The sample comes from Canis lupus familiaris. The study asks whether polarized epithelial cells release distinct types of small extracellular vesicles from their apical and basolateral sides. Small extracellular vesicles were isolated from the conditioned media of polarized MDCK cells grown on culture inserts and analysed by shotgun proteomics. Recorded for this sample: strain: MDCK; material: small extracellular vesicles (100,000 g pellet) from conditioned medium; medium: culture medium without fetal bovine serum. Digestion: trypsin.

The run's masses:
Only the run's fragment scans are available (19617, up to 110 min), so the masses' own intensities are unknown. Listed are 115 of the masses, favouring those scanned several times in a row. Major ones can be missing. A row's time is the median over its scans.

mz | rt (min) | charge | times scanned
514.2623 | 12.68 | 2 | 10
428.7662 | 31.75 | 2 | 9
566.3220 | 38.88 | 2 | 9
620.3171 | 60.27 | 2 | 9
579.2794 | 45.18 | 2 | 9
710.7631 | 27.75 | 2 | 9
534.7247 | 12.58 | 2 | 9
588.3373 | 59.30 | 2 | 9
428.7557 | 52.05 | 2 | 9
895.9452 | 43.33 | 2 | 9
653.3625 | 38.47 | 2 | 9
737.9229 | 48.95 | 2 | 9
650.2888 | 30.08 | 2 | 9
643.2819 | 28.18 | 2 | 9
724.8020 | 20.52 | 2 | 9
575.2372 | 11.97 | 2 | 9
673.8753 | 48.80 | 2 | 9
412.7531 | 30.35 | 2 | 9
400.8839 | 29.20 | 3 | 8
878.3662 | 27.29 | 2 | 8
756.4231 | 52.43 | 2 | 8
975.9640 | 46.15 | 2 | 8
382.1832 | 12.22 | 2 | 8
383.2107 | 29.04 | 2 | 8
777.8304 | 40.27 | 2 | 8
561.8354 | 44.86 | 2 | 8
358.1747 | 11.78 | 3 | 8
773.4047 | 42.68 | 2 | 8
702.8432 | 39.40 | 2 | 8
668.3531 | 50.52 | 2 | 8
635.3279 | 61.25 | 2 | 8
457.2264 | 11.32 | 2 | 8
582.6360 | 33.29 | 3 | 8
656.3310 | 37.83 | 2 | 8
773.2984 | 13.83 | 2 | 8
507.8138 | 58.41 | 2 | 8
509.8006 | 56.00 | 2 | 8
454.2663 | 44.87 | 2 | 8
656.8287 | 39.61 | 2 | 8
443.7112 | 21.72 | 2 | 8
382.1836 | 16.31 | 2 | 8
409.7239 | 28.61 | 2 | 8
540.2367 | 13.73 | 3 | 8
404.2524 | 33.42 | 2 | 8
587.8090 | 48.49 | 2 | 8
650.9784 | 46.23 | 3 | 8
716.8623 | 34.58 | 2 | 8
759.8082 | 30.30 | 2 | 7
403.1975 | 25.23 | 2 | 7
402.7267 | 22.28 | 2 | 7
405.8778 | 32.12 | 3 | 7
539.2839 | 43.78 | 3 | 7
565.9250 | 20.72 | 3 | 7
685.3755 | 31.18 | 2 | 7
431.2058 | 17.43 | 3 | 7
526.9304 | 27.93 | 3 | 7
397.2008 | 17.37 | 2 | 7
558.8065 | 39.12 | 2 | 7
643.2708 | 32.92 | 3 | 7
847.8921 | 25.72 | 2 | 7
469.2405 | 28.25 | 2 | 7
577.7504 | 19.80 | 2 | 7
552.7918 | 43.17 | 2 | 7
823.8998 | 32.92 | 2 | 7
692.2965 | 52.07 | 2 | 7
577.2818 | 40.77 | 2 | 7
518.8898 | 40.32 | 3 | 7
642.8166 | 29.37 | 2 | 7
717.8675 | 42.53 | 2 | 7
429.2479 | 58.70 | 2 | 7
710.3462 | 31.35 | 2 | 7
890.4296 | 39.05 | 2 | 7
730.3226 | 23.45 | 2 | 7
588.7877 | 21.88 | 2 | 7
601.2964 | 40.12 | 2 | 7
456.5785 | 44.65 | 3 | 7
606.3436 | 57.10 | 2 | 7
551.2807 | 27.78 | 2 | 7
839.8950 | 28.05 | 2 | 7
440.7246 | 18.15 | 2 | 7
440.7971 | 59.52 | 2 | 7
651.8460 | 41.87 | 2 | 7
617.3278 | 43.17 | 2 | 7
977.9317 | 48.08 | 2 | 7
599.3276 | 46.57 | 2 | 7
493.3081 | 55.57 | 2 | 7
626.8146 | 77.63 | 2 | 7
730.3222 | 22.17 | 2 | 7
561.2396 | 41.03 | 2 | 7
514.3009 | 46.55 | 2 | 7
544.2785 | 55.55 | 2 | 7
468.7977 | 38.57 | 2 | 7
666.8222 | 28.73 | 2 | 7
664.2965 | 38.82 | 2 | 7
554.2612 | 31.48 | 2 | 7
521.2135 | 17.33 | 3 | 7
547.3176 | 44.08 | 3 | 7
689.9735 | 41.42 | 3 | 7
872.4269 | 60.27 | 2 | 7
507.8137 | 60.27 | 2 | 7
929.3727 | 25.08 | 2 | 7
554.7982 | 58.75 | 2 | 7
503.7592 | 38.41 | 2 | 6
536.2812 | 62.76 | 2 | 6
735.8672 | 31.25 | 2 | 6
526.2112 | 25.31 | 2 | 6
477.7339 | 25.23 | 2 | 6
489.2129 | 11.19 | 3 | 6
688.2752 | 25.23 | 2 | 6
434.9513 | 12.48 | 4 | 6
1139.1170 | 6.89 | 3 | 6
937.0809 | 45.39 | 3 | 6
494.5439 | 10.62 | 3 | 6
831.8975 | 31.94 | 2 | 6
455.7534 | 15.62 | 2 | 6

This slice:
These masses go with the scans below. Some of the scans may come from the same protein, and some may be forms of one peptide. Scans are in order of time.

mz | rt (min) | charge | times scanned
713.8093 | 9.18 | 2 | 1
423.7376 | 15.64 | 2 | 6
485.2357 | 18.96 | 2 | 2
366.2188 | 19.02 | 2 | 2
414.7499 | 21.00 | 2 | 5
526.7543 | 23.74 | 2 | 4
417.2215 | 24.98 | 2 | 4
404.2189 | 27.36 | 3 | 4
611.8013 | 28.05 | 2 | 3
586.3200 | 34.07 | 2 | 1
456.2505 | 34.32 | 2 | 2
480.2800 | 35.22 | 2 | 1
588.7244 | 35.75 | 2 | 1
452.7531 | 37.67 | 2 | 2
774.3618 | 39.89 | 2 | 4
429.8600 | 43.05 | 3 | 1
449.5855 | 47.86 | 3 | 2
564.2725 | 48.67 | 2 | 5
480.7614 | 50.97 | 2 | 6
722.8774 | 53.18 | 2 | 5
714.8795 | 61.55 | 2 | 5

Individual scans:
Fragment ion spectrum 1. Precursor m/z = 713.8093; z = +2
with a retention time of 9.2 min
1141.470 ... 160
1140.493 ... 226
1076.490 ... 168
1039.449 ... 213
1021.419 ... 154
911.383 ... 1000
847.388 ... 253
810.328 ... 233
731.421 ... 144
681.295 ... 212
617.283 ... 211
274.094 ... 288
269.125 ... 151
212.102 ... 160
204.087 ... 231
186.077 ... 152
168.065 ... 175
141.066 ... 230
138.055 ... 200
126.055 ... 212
Ions assigned: y5 (681.295), y6 (810.328), y7 (911.383), y8 (1039.449), y9 (1140.493), b6 (617.283), y7-CH4SO (847.388), y8-H2O (1021.419), y9-CH4SO (1076.490), b2-H2O (141.066), b3-H2O (269.125)
Putative peptide: GTQTQTEEEM[Oxidation]TR - 90%
From: Follistatin-related protein 1 (FSTL1, A0A8C0RGH3)

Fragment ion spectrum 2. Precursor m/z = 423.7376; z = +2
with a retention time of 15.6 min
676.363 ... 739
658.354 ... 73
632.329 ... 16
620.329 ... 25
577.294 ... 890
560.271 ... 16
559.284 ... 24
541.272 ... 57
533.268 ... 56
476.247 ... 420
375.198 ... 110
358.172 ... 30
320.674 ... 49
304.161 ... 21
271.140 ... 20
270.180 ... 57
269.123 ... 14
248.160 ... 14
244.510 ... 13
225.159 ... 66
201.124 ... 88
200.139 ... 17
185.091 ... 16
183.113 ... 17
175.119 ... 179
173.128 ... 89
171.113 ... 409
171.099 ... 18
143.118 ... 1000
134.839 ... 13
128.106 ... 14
Ions assigned: y1 (175.119), y2 (304.161), y3 (375.198), y4 (476.247), y5 (577.294), y6 (676.363), b2 (171.113), b3 (270.180), y3-NH3 (358.172), y5-H2O (559.284), y5-NH3 (560.271), y6-H2O (658.354), a2 (143.118), int. VT-CO (173.128), int. VT-H2O (183.113), int. VT (201.124)
Putative peptide: GIVTTAER - 99%
From: Prostaglandin F2 receptor negative regulator (A0A8C0SDY0)

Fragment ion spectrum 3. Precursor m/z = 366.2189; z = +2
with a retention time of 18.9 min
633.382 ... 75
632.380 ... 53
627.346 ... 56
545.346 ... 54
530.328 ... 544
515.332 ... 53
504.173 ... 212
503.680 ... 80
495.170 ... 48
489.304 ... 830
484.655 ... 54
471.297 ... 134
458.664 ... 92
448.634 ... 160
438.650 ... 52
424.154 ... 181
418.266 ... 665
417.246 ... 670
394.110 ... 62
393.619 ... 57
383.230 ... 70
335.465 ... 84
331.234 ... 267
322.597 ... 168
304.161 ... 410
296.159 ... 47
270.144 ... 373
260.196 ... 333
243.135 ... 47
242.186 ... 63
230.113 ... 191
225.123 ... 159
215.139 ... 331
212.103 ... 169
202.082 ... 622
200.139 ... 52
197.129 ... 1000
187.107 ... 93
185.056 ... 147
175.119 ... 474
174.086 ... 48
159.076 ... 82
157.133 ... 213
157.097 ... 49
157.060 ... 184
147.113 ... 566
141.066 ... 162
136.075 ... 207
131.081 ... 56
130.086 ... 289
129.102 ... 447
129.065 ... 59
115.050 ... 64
Ions assigned: y1 (147.113), y2 (260.196), y3 (331.234), y4 (418.266), y5 (489.304), b2 (243.135), y1-H2O (129.102), y1-NH3 (130.086), y2-H2O (242.186), y5-H2O (471.297), b2-H2O (225.123), b3-H2O (296.159), a2 (215.139), int. ASA-H2O (212.103), int. ASA (230.113)
Putative peptide: ELASALK - 90%
From: Annexin A2 (ANXA2, Q6TEQ7)

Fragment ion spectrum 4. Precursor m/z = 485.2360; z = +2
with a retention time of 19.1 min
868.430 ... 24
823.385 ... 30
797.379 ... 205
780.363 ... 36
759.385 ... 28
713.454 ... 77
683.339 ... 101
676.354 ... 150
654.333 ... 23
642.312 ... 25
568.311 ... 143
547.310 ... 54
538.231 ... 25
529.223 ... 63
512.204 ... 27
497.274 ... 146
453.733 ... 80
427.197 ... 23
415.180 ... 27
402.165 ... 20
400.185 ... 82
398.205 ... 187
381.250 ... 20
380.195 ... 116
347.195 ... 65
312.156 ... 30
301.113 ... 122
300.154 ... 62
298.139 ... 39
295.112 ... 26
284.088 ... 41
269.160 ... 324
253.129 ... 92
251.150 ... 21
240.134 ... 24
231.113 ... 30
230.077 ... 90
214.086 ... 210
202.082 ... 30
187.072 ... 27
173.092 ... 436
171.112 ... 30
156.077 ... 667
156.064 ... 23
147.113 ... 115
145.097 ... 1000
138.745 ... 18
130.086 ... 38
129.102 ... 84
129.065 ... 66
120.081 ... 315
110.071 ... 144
Ions assigned: y1 (156.077), y2 (269.160), y3 (398.205), y4 (497.274), y5 (568.311), y6 (683.339), y7 (797.379), y8 (868.430), b2 (173.092), b4 (402.165), y2-H2O (251.150), y3-H2O (380.195), y4-H2O 2+ (240.134), y7-NH3 (780.363), a2 (145.097), int. AV (171.112), int. DA (187.072), int. ND-CO (202.082), int. ND (230.077), int. AVE (300.154), int. AND (301.113), int. NDAV (400.185), int. DAVE (415.180), Imm-H (110.071)
Putative peptide: TANDAVELH - 99%
From: Prostaglandin F2 receptor negative regulator (A0A8C0SDY0)

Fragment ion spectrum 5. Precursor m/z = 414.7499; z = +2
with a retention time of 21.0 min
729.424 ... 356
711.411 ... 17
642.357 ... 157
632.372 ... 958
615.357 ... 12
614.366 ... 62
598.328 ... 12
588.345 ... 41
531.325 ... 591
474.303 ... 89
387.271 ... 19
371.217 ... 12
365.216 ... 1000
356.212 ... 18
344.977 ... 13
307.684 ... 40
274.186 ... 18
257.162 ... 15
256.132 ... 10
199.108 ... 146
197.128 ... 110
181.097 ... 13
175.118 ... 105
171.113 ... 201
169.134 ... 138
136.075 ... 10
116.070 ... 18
Ions assigned: y1 (175.118), y2 (274.186), y3 (387.271), y4 (474.303), y5 (531.325), y6 (632.372), y7 (729.424), y7 2+ (365.216), b2 (197.128), y2-NH3 (257.162), y6-H2O (614.366), y6-H2O 2+ (307.684), y7-H2O (711.411), y7-H2O 2+ (356.212), a2 (169.134), int. PT-CO (171.113), int. PT-H2O (181.097), int. PT (199.108)
Putative peptide: VPTGSLVR - 99%
From: Prostaglandin F2 receptor negative regulator (A0A8C0SDY0)

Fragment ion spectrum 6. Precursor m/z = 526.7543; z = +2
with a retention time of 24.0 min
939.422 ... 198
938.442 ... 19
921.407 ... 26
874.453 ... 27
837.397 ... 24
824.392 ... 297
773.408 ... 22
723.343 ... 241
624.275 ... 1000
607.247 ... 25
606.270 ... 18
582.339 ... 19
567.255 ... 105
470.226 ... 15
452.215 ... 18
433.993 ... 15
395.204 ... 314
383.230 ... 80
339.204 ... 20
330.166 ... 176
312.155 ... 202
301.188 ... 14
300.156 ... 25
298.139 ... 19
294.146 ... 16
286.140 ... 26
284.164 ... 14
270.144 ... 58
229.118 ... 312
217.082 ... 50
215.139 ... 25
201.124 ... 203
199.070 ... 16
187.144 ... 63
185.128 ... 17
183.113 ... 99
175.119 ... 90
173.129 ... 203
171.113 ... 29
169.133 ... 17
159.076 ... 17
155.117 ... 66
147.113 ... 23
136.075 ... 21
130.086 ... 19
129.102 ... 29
Ions assigned: y1 (175.119), y3 (395.204), y5 (567.255), y6 (624.275), y7 (723.343), y8 (824.392), y9 (939.422), b2 (229.118), b3 (330.166), y6-NH3 (607.247), y9-H2O (921.407), b3-H2O (312.155), a2 (201.124), int. DT-H2O (199.070), int. DT (217.082), Imm-Y (136.075)
Putative peptide: LDTVGGDGYR - 99%
From: Prostaglandin F2 receptor negative regulator (A0A8C0SDY0)

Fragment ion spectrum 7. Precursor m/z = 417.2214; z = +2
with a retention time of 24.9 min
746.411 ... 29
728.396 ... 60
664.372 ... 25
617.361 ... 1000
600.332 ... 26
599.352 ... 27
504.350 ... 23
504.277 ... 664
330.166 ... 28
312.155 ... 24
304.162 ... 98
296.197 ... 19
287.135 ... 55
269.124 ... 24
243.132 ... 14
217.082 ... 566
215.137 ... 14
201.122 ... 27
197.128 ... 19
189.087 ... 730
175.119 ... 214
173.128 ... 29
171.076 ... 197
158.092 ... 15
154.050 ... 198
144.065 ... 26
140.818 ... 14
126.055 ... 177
Ions assigned: y1 (175.119), y2 (304.162), y4 (504.277), y5 (617.361), b2 (217.082), b3 (330.166), y1-NH3 (158.092), y2-NH3 (287.135), y5-H2O (599.352), y5-NH3 (600.332), y6-H2O (728.396), b3-H2O (312.155), a2 (189.087), int. LS-CO (173.128), int. LS (201.122), int. EL-CO (215.137), int. EL (243.132)
Putative peptide: SELSLER - 99%
From: Prostaglandin F2 receptor negative regulator (A0A8C0SDY0)

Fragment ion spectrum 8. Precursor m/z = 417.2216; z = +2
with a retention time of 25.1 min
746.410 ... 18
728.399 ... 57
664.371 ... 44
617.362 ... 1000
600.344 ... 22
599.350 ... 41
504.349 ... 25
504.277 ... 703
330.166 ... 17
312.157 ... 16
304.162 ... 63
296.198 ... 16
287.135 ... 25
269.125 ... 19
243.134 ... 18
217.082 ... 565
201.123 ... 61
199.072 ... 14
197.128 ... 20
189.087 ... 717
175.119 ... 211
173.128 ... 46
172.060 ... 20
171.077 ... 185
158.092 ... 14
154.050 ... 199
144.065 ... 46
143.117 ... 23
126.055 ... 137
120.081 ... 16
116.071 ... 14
Same precursor as scan 7 and at about the same time. Shared peaks include scan 7's b2, b3, y1, y2, y4 and y5.
Ions assigned: y1 (175.119), y2 (304.162), y4 (504.277), y5 (617.362), y6 (746.410), b2 (217.082), b3 (330.166), y1-NH3 (158.092), y2-NH3 (287.135), y5-H2O (599.350), y6-H2O (728.399), b2-H2O (199.072), b3-H2O (312.157), a2 (189.087), int. LS-CO (173.128), int. LS (201.123), int. EL (243.134)
Putative peptide: SELSLER - 99%
From: Prostaglandin F2 receptor negative regulator (A0A8C0SDY0)

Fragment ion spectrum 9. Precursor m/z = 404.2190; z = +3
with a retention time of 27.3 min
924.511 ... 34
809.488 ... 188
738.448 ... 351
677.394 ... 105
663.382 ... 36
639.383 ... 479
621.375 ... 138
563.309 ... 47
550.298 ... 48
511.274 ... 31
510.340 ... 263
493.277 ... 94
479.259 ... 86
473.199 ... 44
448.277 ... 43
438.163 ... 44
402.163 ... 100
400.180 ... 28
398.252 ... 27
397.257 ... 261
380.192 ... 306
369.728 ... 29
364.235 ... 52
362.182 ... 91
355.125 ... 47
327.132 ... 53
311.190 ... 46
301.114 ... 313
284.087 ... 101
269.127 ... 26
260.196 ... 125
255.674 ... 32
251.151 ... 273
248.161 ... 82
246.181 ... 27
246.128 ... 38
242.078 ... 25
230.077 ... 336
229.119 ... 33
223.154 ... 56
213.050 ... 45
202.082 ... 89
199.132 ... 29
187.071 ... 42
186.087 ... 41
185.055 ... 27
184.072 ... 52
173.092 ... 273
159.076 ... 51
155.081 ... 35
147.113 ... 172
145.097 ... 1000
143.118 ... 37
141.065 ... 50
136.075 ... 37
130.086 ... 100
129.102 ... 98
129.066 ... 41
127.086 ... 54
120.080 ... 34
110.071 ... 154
Against scan 4, this peptide measures about 241.18 Da heavier. The peaks in common include scan 4's b2 and b4. Shifted by that mass: that scan's y1 to 397.257 (y3 here), y2 to 510.340 (y4 here), y3 to 639.383 (y5 here), y4 to 738.448 (y6 here), y5 to 809.488 (y7 here).
Ions assigned: y1 (147.113), y2 (260.196), y3 (397.257), y3 2+ (199.132), y4 (510.340), y4 2+ (255.674), y5 (639.383), y6 (738.448), y6 2+ (369.728), y7 (809.488), y8 (924.511), b2 (173.092), b4 (402.163), b5 (473.199), y1-H2O (129.102), y1-NH3 (130.086), y5-H2O (621.375), y5-H2O 2+ (311.190), y9-NH3 2+ (511.274), b2-H2O (155.081), b3-H2O (269.127), a2 (145.097), int. DA-CO (159.076), int. AN (186.087), int. DA (187.071), int. ND-CO (202.082), int. LH-CO (223.154), int. VE (229.119), int. ND (230.077), int. LH (251.151), int. AND (301.114), int. ELH-H2O (362.182), int. LHI (364.235), int. ELH (380.192), int. NDAV (400.180), int. VELH (479.259), int. ELHI (493.277), Imm-H (110.071)
Putative peptide: TANDAVELHIK - 99%
From: Prostaglandin F2 receptor negative regulator (A0A8C0SDY0)

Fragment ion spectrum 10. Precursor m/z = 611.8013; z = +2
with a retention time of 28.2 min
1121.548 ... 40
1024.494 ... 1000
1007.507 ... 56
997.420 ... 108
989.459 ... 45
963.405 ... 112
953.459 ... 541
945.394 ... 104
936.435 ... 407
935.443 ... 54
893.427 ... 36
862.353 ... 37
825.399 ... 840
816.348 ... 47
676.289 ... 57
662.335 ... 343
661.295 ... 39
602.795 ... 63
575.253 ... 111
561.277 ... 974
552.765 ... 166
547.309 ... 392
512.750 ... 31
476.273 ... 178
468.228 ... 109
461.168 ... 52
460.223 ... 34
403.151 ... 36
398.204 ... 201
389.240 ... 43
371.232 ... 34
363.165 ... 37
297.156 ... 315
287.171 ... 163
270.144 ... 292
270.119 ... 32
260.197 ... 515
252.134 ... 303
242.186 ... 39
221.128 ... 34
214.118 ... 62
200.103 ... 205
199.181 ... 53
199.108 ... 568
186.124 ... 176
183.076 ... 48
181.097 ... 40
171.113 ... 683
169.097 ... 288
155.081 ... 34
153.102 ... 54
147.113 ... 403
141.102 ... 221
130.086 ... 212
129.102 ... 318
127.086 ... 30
Ions assigned: y1 (147.113), y2 (260.197), y3 (389.240), y4 (476.273), y5 (547.309), y6 (662.335), y7 (825.399), y8 (953.459), y9 (1024.494), y9 2+ (512.750), y10 (1121.548), b2 (199.108), b3 (270.144), b4 (398.204), b6 (676.289), b9 (963.405), y1-H2O (129.102), y1-NH3 (130.086), y2-H2O (242.186), y3-H2O (371.232), y8-H2O (935.443), y8-NH3 (936.435), y8-H2O 2+ (468.228), y10-NH3 2+ (552.765), b2-H2O (181.097), b3-H2O (252.134), b8-H2O (816.348), b9-H2O (945.394), a2 (171.113), precursor-H2O 2+ (602.795), int. PA-CO (141.102), int. PA (169.097), int. AQ (200.103), int. PAQ (297.156), int. AQY (363.165)
Putative peptide: TPAQYDASELK - 99%
From: Annexin A2 (ANXA2, Q6TEQ7)

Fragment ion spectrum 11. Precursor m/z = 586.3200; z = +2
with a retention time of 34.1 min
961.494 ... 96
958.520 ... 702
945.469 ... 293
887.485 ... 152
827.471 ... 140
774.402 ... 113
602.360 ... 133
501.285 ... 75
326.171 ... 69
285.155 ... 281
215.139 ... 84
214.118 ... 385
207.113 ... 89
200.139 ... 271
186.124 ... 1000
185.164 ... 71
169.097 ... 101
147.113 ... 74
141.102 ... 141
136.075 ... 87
Ions assigned: y1 (147.113), y6 (774.402), y7 (887.485), y8 (958.520), b2 (214.118), b3 (285.155), a2 (186.124)
Putative peptide: NVAIQQELEK - 90%
From: STAM-binding protein (STAMBP, A0A8C0SUA9)

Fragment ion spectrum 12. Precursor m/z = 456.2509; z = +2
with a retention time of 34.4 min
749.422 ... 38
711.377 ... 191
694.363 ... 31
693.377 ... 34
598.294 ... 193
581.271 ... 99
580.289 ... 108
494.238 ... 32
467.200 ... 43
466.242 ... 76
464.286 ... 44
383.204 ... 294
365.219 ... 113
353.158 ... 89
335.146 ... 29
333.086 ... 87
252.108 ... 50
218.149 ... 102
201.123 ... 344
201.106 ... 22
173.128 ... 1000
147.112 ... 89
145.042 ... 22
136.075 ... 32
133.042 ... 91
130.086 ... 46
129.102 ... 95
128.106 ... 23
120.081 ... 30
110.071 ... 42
Ions assigned: y1 (147.112), y2 (218.149), y6 (711.377), b2 (201.123), b5 (581.271), b6 (694.363), b7 2+ (383.204), y1-H2O (129.102), y1-NH3 (130.086), y6-H2O (693.377), a2 (173.128), int. NH (252.108), int. LENH (494.238), Imm-H (110.071)
Putative peptide: SLENHLAK - 90%
From: Zinc finger and BTB domain containing 41 (ZBTB41, A0A8P0ND89)
Another precursor seems to contribute: C[Carbamidomethyl]GDLVFAK (2+), giving b3 (333.086), y3 (365.219), y4 (464.286), y7 (749.422)

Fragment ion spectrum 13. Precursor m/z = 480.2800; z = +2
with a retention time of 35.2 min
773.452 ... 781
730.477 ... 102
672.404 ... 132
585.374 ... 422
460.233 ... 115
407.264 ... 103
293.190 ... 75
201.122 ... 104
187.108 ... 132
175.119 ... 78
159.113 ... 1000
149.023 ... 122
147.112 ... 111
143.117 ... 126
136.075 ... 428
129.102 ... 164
Ions assigned: y1 (175.119), y5 (585.374), y5 2+ (293.190), y6 (672.404), y7 (773.452), b2 (187.108), a2 (159.113), int. VT (201.122)
Putative peptide: SVTSPLLSR - 99%
From: Epidermal growth factor receptor kinase substrate 8-like protein 2 (EPS8L2, A0A8C0RDD2)

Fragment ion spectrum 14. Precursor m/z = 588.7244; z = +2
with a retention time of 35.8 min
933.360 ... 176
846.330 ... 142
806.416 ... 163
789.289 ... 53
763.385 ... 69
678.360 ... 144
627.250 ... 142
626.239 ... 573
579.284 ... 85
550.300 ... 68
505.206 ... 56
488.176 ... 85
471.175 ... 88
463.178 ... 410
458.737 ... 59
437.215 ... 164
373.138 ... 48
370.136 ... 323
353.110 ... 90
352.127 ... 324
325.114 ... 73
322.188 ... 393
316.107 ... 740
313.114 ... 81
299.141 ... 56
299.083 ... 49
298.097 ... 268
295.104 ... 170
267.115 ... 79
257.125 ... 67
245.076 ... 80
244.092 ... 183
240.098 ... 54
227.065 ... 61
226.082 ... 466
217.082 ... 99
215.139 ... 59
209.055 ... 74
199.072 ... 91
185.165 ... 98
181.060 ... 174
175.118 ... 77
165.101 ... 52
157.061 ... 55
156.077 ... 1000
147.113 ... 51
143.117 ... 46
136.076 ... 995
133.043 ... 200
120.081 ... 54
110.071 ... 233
Ions assigned: y1 (156.077), y2 (316.107), y3 (463.178), y4 (626.239), y5 (789.289), y6 (846.330), y7 (933.360), b2 (244.092), y2-H2O (298.097), b2-H2O (226.082), b2-NH3 (227.065), b3-H2O (313.114), b4-H2O (370.136), Imm-H (110.071), Imm-F (120.081), Imm-C(cam) (133.043), Imm-Y (136.076)
Putative peptide: ENSGYYFC[Carbamidomethyl]H - 99%
From: Prostaglandin F2 receptor negative regulator (A0A8C0SDY0)

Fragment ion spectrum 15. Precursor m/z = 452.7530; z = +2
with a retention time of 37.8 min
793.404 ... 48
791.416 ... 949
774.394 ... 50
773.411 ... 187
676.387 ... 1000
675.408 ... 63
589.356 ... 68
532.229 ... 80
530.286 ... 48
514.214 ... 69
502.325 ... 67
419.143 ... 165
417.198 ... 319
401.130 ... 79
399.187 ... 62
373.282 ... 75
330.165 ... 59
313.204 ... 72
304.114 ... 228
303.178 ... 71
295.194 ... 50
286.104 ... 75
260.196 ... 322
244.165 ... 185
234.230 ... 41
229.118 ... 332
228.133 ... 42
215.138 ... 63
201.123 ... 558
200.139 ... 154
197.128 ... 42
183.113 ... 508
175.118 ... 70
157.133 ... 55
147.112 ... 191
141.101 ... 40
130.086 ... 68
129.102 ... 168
Ions assigned: y1 (147.112), y2 (260.196), y3 (373.282), y4 (502.325), y5 (589.356), y6 (676.387), y7 (791.416), b2 (229.118), b5 (532.229), y1-H2O (129.102), y1-NH3 (130.086), y7-H2O (773.411), y7-NH3 (774.394), b5-H2O (514.214), a2 (201.123), int. SSE-H2O (286.104), int. SSE (304.114), int. SEL (330.165), int. SSEL (417.198), int. DSSE (419.143)
Putative peptide: LDSSELLK - 99%
From: Follistatin-related protein 1 (FSTL1, A0A8C0RGH3)

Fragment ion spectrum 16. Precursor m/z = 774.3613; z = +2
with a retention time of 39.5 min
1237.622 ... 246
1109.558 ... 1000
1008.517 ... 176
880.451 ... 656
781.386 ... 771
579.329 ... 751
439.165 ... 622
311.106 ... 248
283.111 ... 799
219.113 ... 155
Ions assigned: y5 (579.329), y7 (781.386), y8 (880.451), y9 (1008.517), y10 (1109.558), y11 (1237.622), b2 (311.106), b3 (439.165), a2 (283.111)
Putative peptide: M[Oxidation]YQTQVSDAGLYR - 99%
From: Prostaglandin F2 receptor negative regulator (A0A8C0SDY0)

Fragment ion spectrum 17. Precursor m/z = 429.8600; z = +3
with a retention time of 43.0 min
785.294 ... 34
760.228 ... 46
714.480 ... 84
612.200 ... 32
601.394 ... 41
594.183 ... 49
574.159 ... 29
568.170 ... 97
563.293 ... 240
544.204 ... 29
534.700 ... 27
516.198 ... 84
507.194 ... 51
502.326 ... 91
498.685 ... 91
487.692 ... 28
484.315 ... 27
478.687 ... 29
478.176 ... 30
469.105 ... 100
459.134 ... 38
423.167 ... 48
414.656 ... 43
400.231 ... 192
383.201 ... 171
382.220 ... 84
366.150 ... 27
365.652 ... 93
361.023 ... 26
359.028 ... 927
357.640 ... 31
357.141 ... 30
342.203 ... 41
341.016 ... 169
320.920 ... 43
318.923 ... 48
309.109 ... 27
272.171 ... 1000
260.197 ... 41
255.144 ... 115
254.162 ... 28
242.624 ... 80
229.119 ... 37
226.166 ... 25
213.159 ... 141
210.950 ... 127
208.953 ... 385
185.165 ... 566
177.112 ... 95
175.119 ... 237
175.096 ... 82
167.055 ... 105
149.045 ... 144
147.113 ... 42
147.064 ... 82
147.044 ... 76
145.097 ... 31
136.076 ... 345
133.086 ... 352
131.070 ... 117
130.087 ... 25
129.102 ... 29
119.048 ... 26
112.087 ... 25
Ions assigned: no ion series assigned
Putative peptide: none found

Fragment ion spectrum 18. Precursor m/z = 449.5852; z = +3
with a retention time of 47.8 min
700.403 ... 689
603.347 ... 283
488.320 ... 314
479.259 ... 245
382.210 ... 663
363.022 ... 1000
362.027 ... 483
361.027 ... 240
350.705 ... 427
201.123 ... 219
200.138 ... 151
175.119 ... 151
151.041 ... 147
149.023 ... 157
Ions assigned: y1 (175.119), y4 (488.320), y5 (603.347), y6 (700.403), y6 2+ (350.705), b5 (382.210), b6 (479.259), a3 (200.138), int. LS (201.123)
Putative peptide: VGAGPPPAPDLSLR - 90%
From: Prostaglandin F2 receptor negative regulator (A0A8C0SDY0)

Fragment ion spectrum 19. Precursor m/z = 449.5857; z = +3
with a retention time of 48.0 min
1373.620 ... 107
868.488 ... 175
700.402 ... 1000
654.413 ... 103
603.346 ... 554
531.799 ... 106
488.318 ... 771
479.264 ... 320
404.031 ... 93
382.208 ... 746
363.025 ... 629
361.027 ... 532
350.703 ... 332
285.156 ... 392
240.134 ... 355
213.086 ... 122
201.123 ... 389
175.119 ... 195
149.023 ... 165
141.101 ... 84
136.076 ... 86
Same precursor as scan 18 and at about the same time. Shared peaks include scan 18's b5, b6, y1, y4, y5, y6 and y6 2+.
Ions assigned: y1 (175.119), y4 (488.318), y5 (603.346), y6 (700.402), y6 2+ (350.703), y8 (868.488), y10 2+ (531.799), b4 (285.156), b5 (382.208), b6 (479.264), int. LS (201.123), int. PD (213.086)
Putative peptide: VGAGPPPAPDLSLR - 99%
From: Prostaglandin F2 receptor negative regulator (A0A8C0SDY0)

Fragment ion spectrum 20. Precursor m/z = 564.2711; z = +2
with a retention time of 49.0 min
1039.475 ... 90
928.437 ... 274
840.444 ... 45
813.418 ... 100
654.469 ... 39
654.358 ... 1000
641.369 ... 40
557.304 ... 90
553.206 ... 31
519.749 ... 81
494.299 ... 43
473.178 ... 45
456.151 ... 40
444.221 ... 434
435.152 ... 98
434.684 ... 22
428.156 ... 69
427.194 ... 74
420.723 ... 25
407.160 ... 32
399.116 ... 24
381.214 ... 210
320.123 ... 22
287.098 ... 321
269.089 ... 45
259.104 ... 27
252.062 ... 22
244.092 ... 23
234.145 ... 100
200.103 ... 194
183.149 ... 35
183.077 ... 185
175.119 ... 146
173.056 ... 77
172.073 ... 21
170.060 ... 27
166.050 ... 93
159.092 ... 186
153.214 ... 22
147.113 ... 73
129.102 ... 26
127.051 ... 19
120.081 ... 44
Ions assigned: y1 (147.113), y2 (234.145), y3 (381.214), y4 (494.299), y5 (641.369), y7 (813.418), y8 (928.437), b2 (200.103), y1-H2O (129.102), y9-NH3 (1039.475), y9-H2O 2+ (519.749), b2-NH3 (183.077), int. GDF (320.123), int. DGDF (435.152), Imm-F (120.081)
Putative peptide: AQDGDFIFSK - 99%
From: Prostaglandin F2 receptor negative regulator (A0A8C0SDY0)
Another precursor seems to contribute: DGNWPIPGDR (2+), giving b2 (173.056), y1 (175.119), b3 (287.098), y4 (444.221), b4 (473.178), y5 (557.304), y6 (654.358)

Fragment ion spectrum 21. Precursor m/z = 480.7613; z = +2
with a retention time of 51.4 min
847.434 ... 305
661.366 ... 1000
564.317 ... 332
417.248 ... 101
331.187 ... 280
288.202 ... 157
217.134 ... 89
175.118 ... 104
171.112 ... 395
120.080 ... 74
Ions assigned: y1 (175.118), y2 (288.202), y3 (417.248), y4 (564.317), y5 (661.366), y5 2+ (331.187), y7 (847.434), b2 (171.112), Imm-F (120.080)
Putative peptide: LGEPFELR - 99%
From: Prostaglandin F2 receptor negative regulator (A0A8C0SDY0)

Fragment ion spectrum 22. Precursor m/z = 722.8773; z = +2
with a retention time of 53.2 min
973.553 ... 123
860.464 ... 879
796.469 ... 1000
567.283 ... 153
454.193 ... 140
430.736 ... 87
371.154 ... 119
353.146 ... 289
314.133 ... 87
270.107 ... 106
Ions assigned: y8 (860.464), y8 2+ (430.736), y9 (973.553), b3 (314.133), b4 (371.154), y8-CH4SO (796.469), b4-H2O (353.146), b5-H2O (454.193), b6-H2O (567.283), int. PDG (270.107)
Putative peptide: TPDGTLPGSLM[Oxidation]LAR - 85%
From: Prostaglandin F2 receptor negative regulator (A0A8C0SDY0)

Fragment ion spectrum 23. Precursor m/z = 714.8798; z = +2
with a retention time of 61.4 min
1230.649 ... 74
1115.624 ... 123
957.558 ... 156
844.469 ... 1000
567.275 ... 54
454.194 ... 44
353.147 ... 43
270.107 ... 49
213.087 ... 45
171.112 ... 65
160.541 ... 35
Ions assigned: y8 (844.469), y9 (957.558), y11 (1115.624), y12 (1230.649), b4-H2O (353.147), b5-H2O (454.194), b6-H2O (567.275), a2 (171.112), int. PD (213.087), int. PDG (270.107)
Putative peptide: TPDGTLPGSLMLAR - 90%
From: Prostaglandin F2 receptor negative regulator (A0A8C0SDY0)

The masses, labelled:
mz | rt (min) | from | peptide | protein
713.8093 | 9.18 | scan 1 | GTQTQTEEEM[Oxidation]TR | FSTL1
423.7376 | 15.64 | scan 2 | GIVTTAER | Prostaglandin F2 receptor negative regulator (A0A8C0SDY0)
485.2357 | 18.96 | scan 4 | TANDAVELH | Prostaglandin F2 receptor negative regulator (A0A8C0SDY0)
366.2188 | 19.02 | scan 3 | ELASALK | ANXA2
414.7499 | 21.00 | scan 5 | VPTGSLVR | Prostaglandin F2 receptor negative regulator (A0A8C0SDY0)
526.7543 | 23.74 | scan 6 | LDTVGGDGYR | Prostaglandin F2 receptor negative regulator (A0A8C0SDY0)
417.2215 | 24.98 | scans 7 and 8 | SELSLER | Prostaglandin F2 receptor negative regulator (A0A8C0SDY0)
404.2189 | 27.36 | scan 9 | TANDAVELHIK | Prostaglandin F2 receptor negative regulator (A0A8C0SDY0)
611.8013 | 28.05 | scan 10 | TPAQYDASELK | ANXA2
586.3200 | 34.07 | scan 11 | NVAIQQELEK | STAMBP
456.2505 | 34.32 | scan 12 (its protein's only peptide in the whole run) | SLENHLAK | ZBTB41 (rests on one peptide)
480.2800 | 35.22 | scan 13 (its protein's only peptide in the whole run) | SVTSPLLSR | EPS8L2 (rests on one peptide)
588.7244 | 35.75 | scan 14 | ENSGYYFC[Carbamidomethyl]H | Prostaglandin F2 receptor negative regulator (A0A8C0SDY0)
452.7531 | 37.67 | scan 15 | LDSSELLK | FSTL1
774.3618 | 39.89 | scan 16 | M[Oxidation]YQTQVSDAGLYR | Prostaglandin F2 receptor negative regulator (A0A8C0SDY0)
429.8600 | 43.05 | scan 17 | unlabelled | -
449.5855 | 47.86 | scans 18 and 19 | VGAGPPPAPDLSLR | Prostaglandin F2 receptor negative regulator (A0A8C0SDY0)
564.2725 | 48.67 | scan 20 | AQDGDFIFSK | Prostaglandin F2 receptor negative regulator (A0A8C0SDY0)
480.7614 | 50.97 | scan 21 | LGEPFELR | Prostaglandin F2 receptor negative regulator (A0A8C0SDY0)
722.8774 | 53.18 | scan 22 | TPDGTLPGSLM[Oxidation]LAR | Prostaglandin F2 receptor negative regulator (A0A8C0SDY0)
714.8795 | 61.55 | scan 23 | TPDGTLPGSLMLAR | Prostaglandin F2 receptor negative regulator (A0A8C0SDY0)

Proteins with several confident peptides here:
- Scans 1 and 15: 2 peptides of Follistatin-related protein 1 (FSTL1, A0A8C0RGH3). These scans cover residues 402-409 and 513-524 of its 547 residues.
- Scans 2, 4, 5, 6, 7, 8, 9, 14, 16, 18, 19, 20, 21, 22 and 23: 12 peptides of Prostaglandin F2 receptor negative regulator (A0A8C0SDY0). These scans cover residues 26-33, 97-107, 147-168, 222-231, 320-333, 366-374, 483-492, 642-654, 752-759 and 763-769 of its 896 residues.
- Scans 3 and 10: 2 peptides of Annexin A2 (ANXA2, Q6TEQ7). These scans cover residues 82-88 and 105-115 of its 339 residues.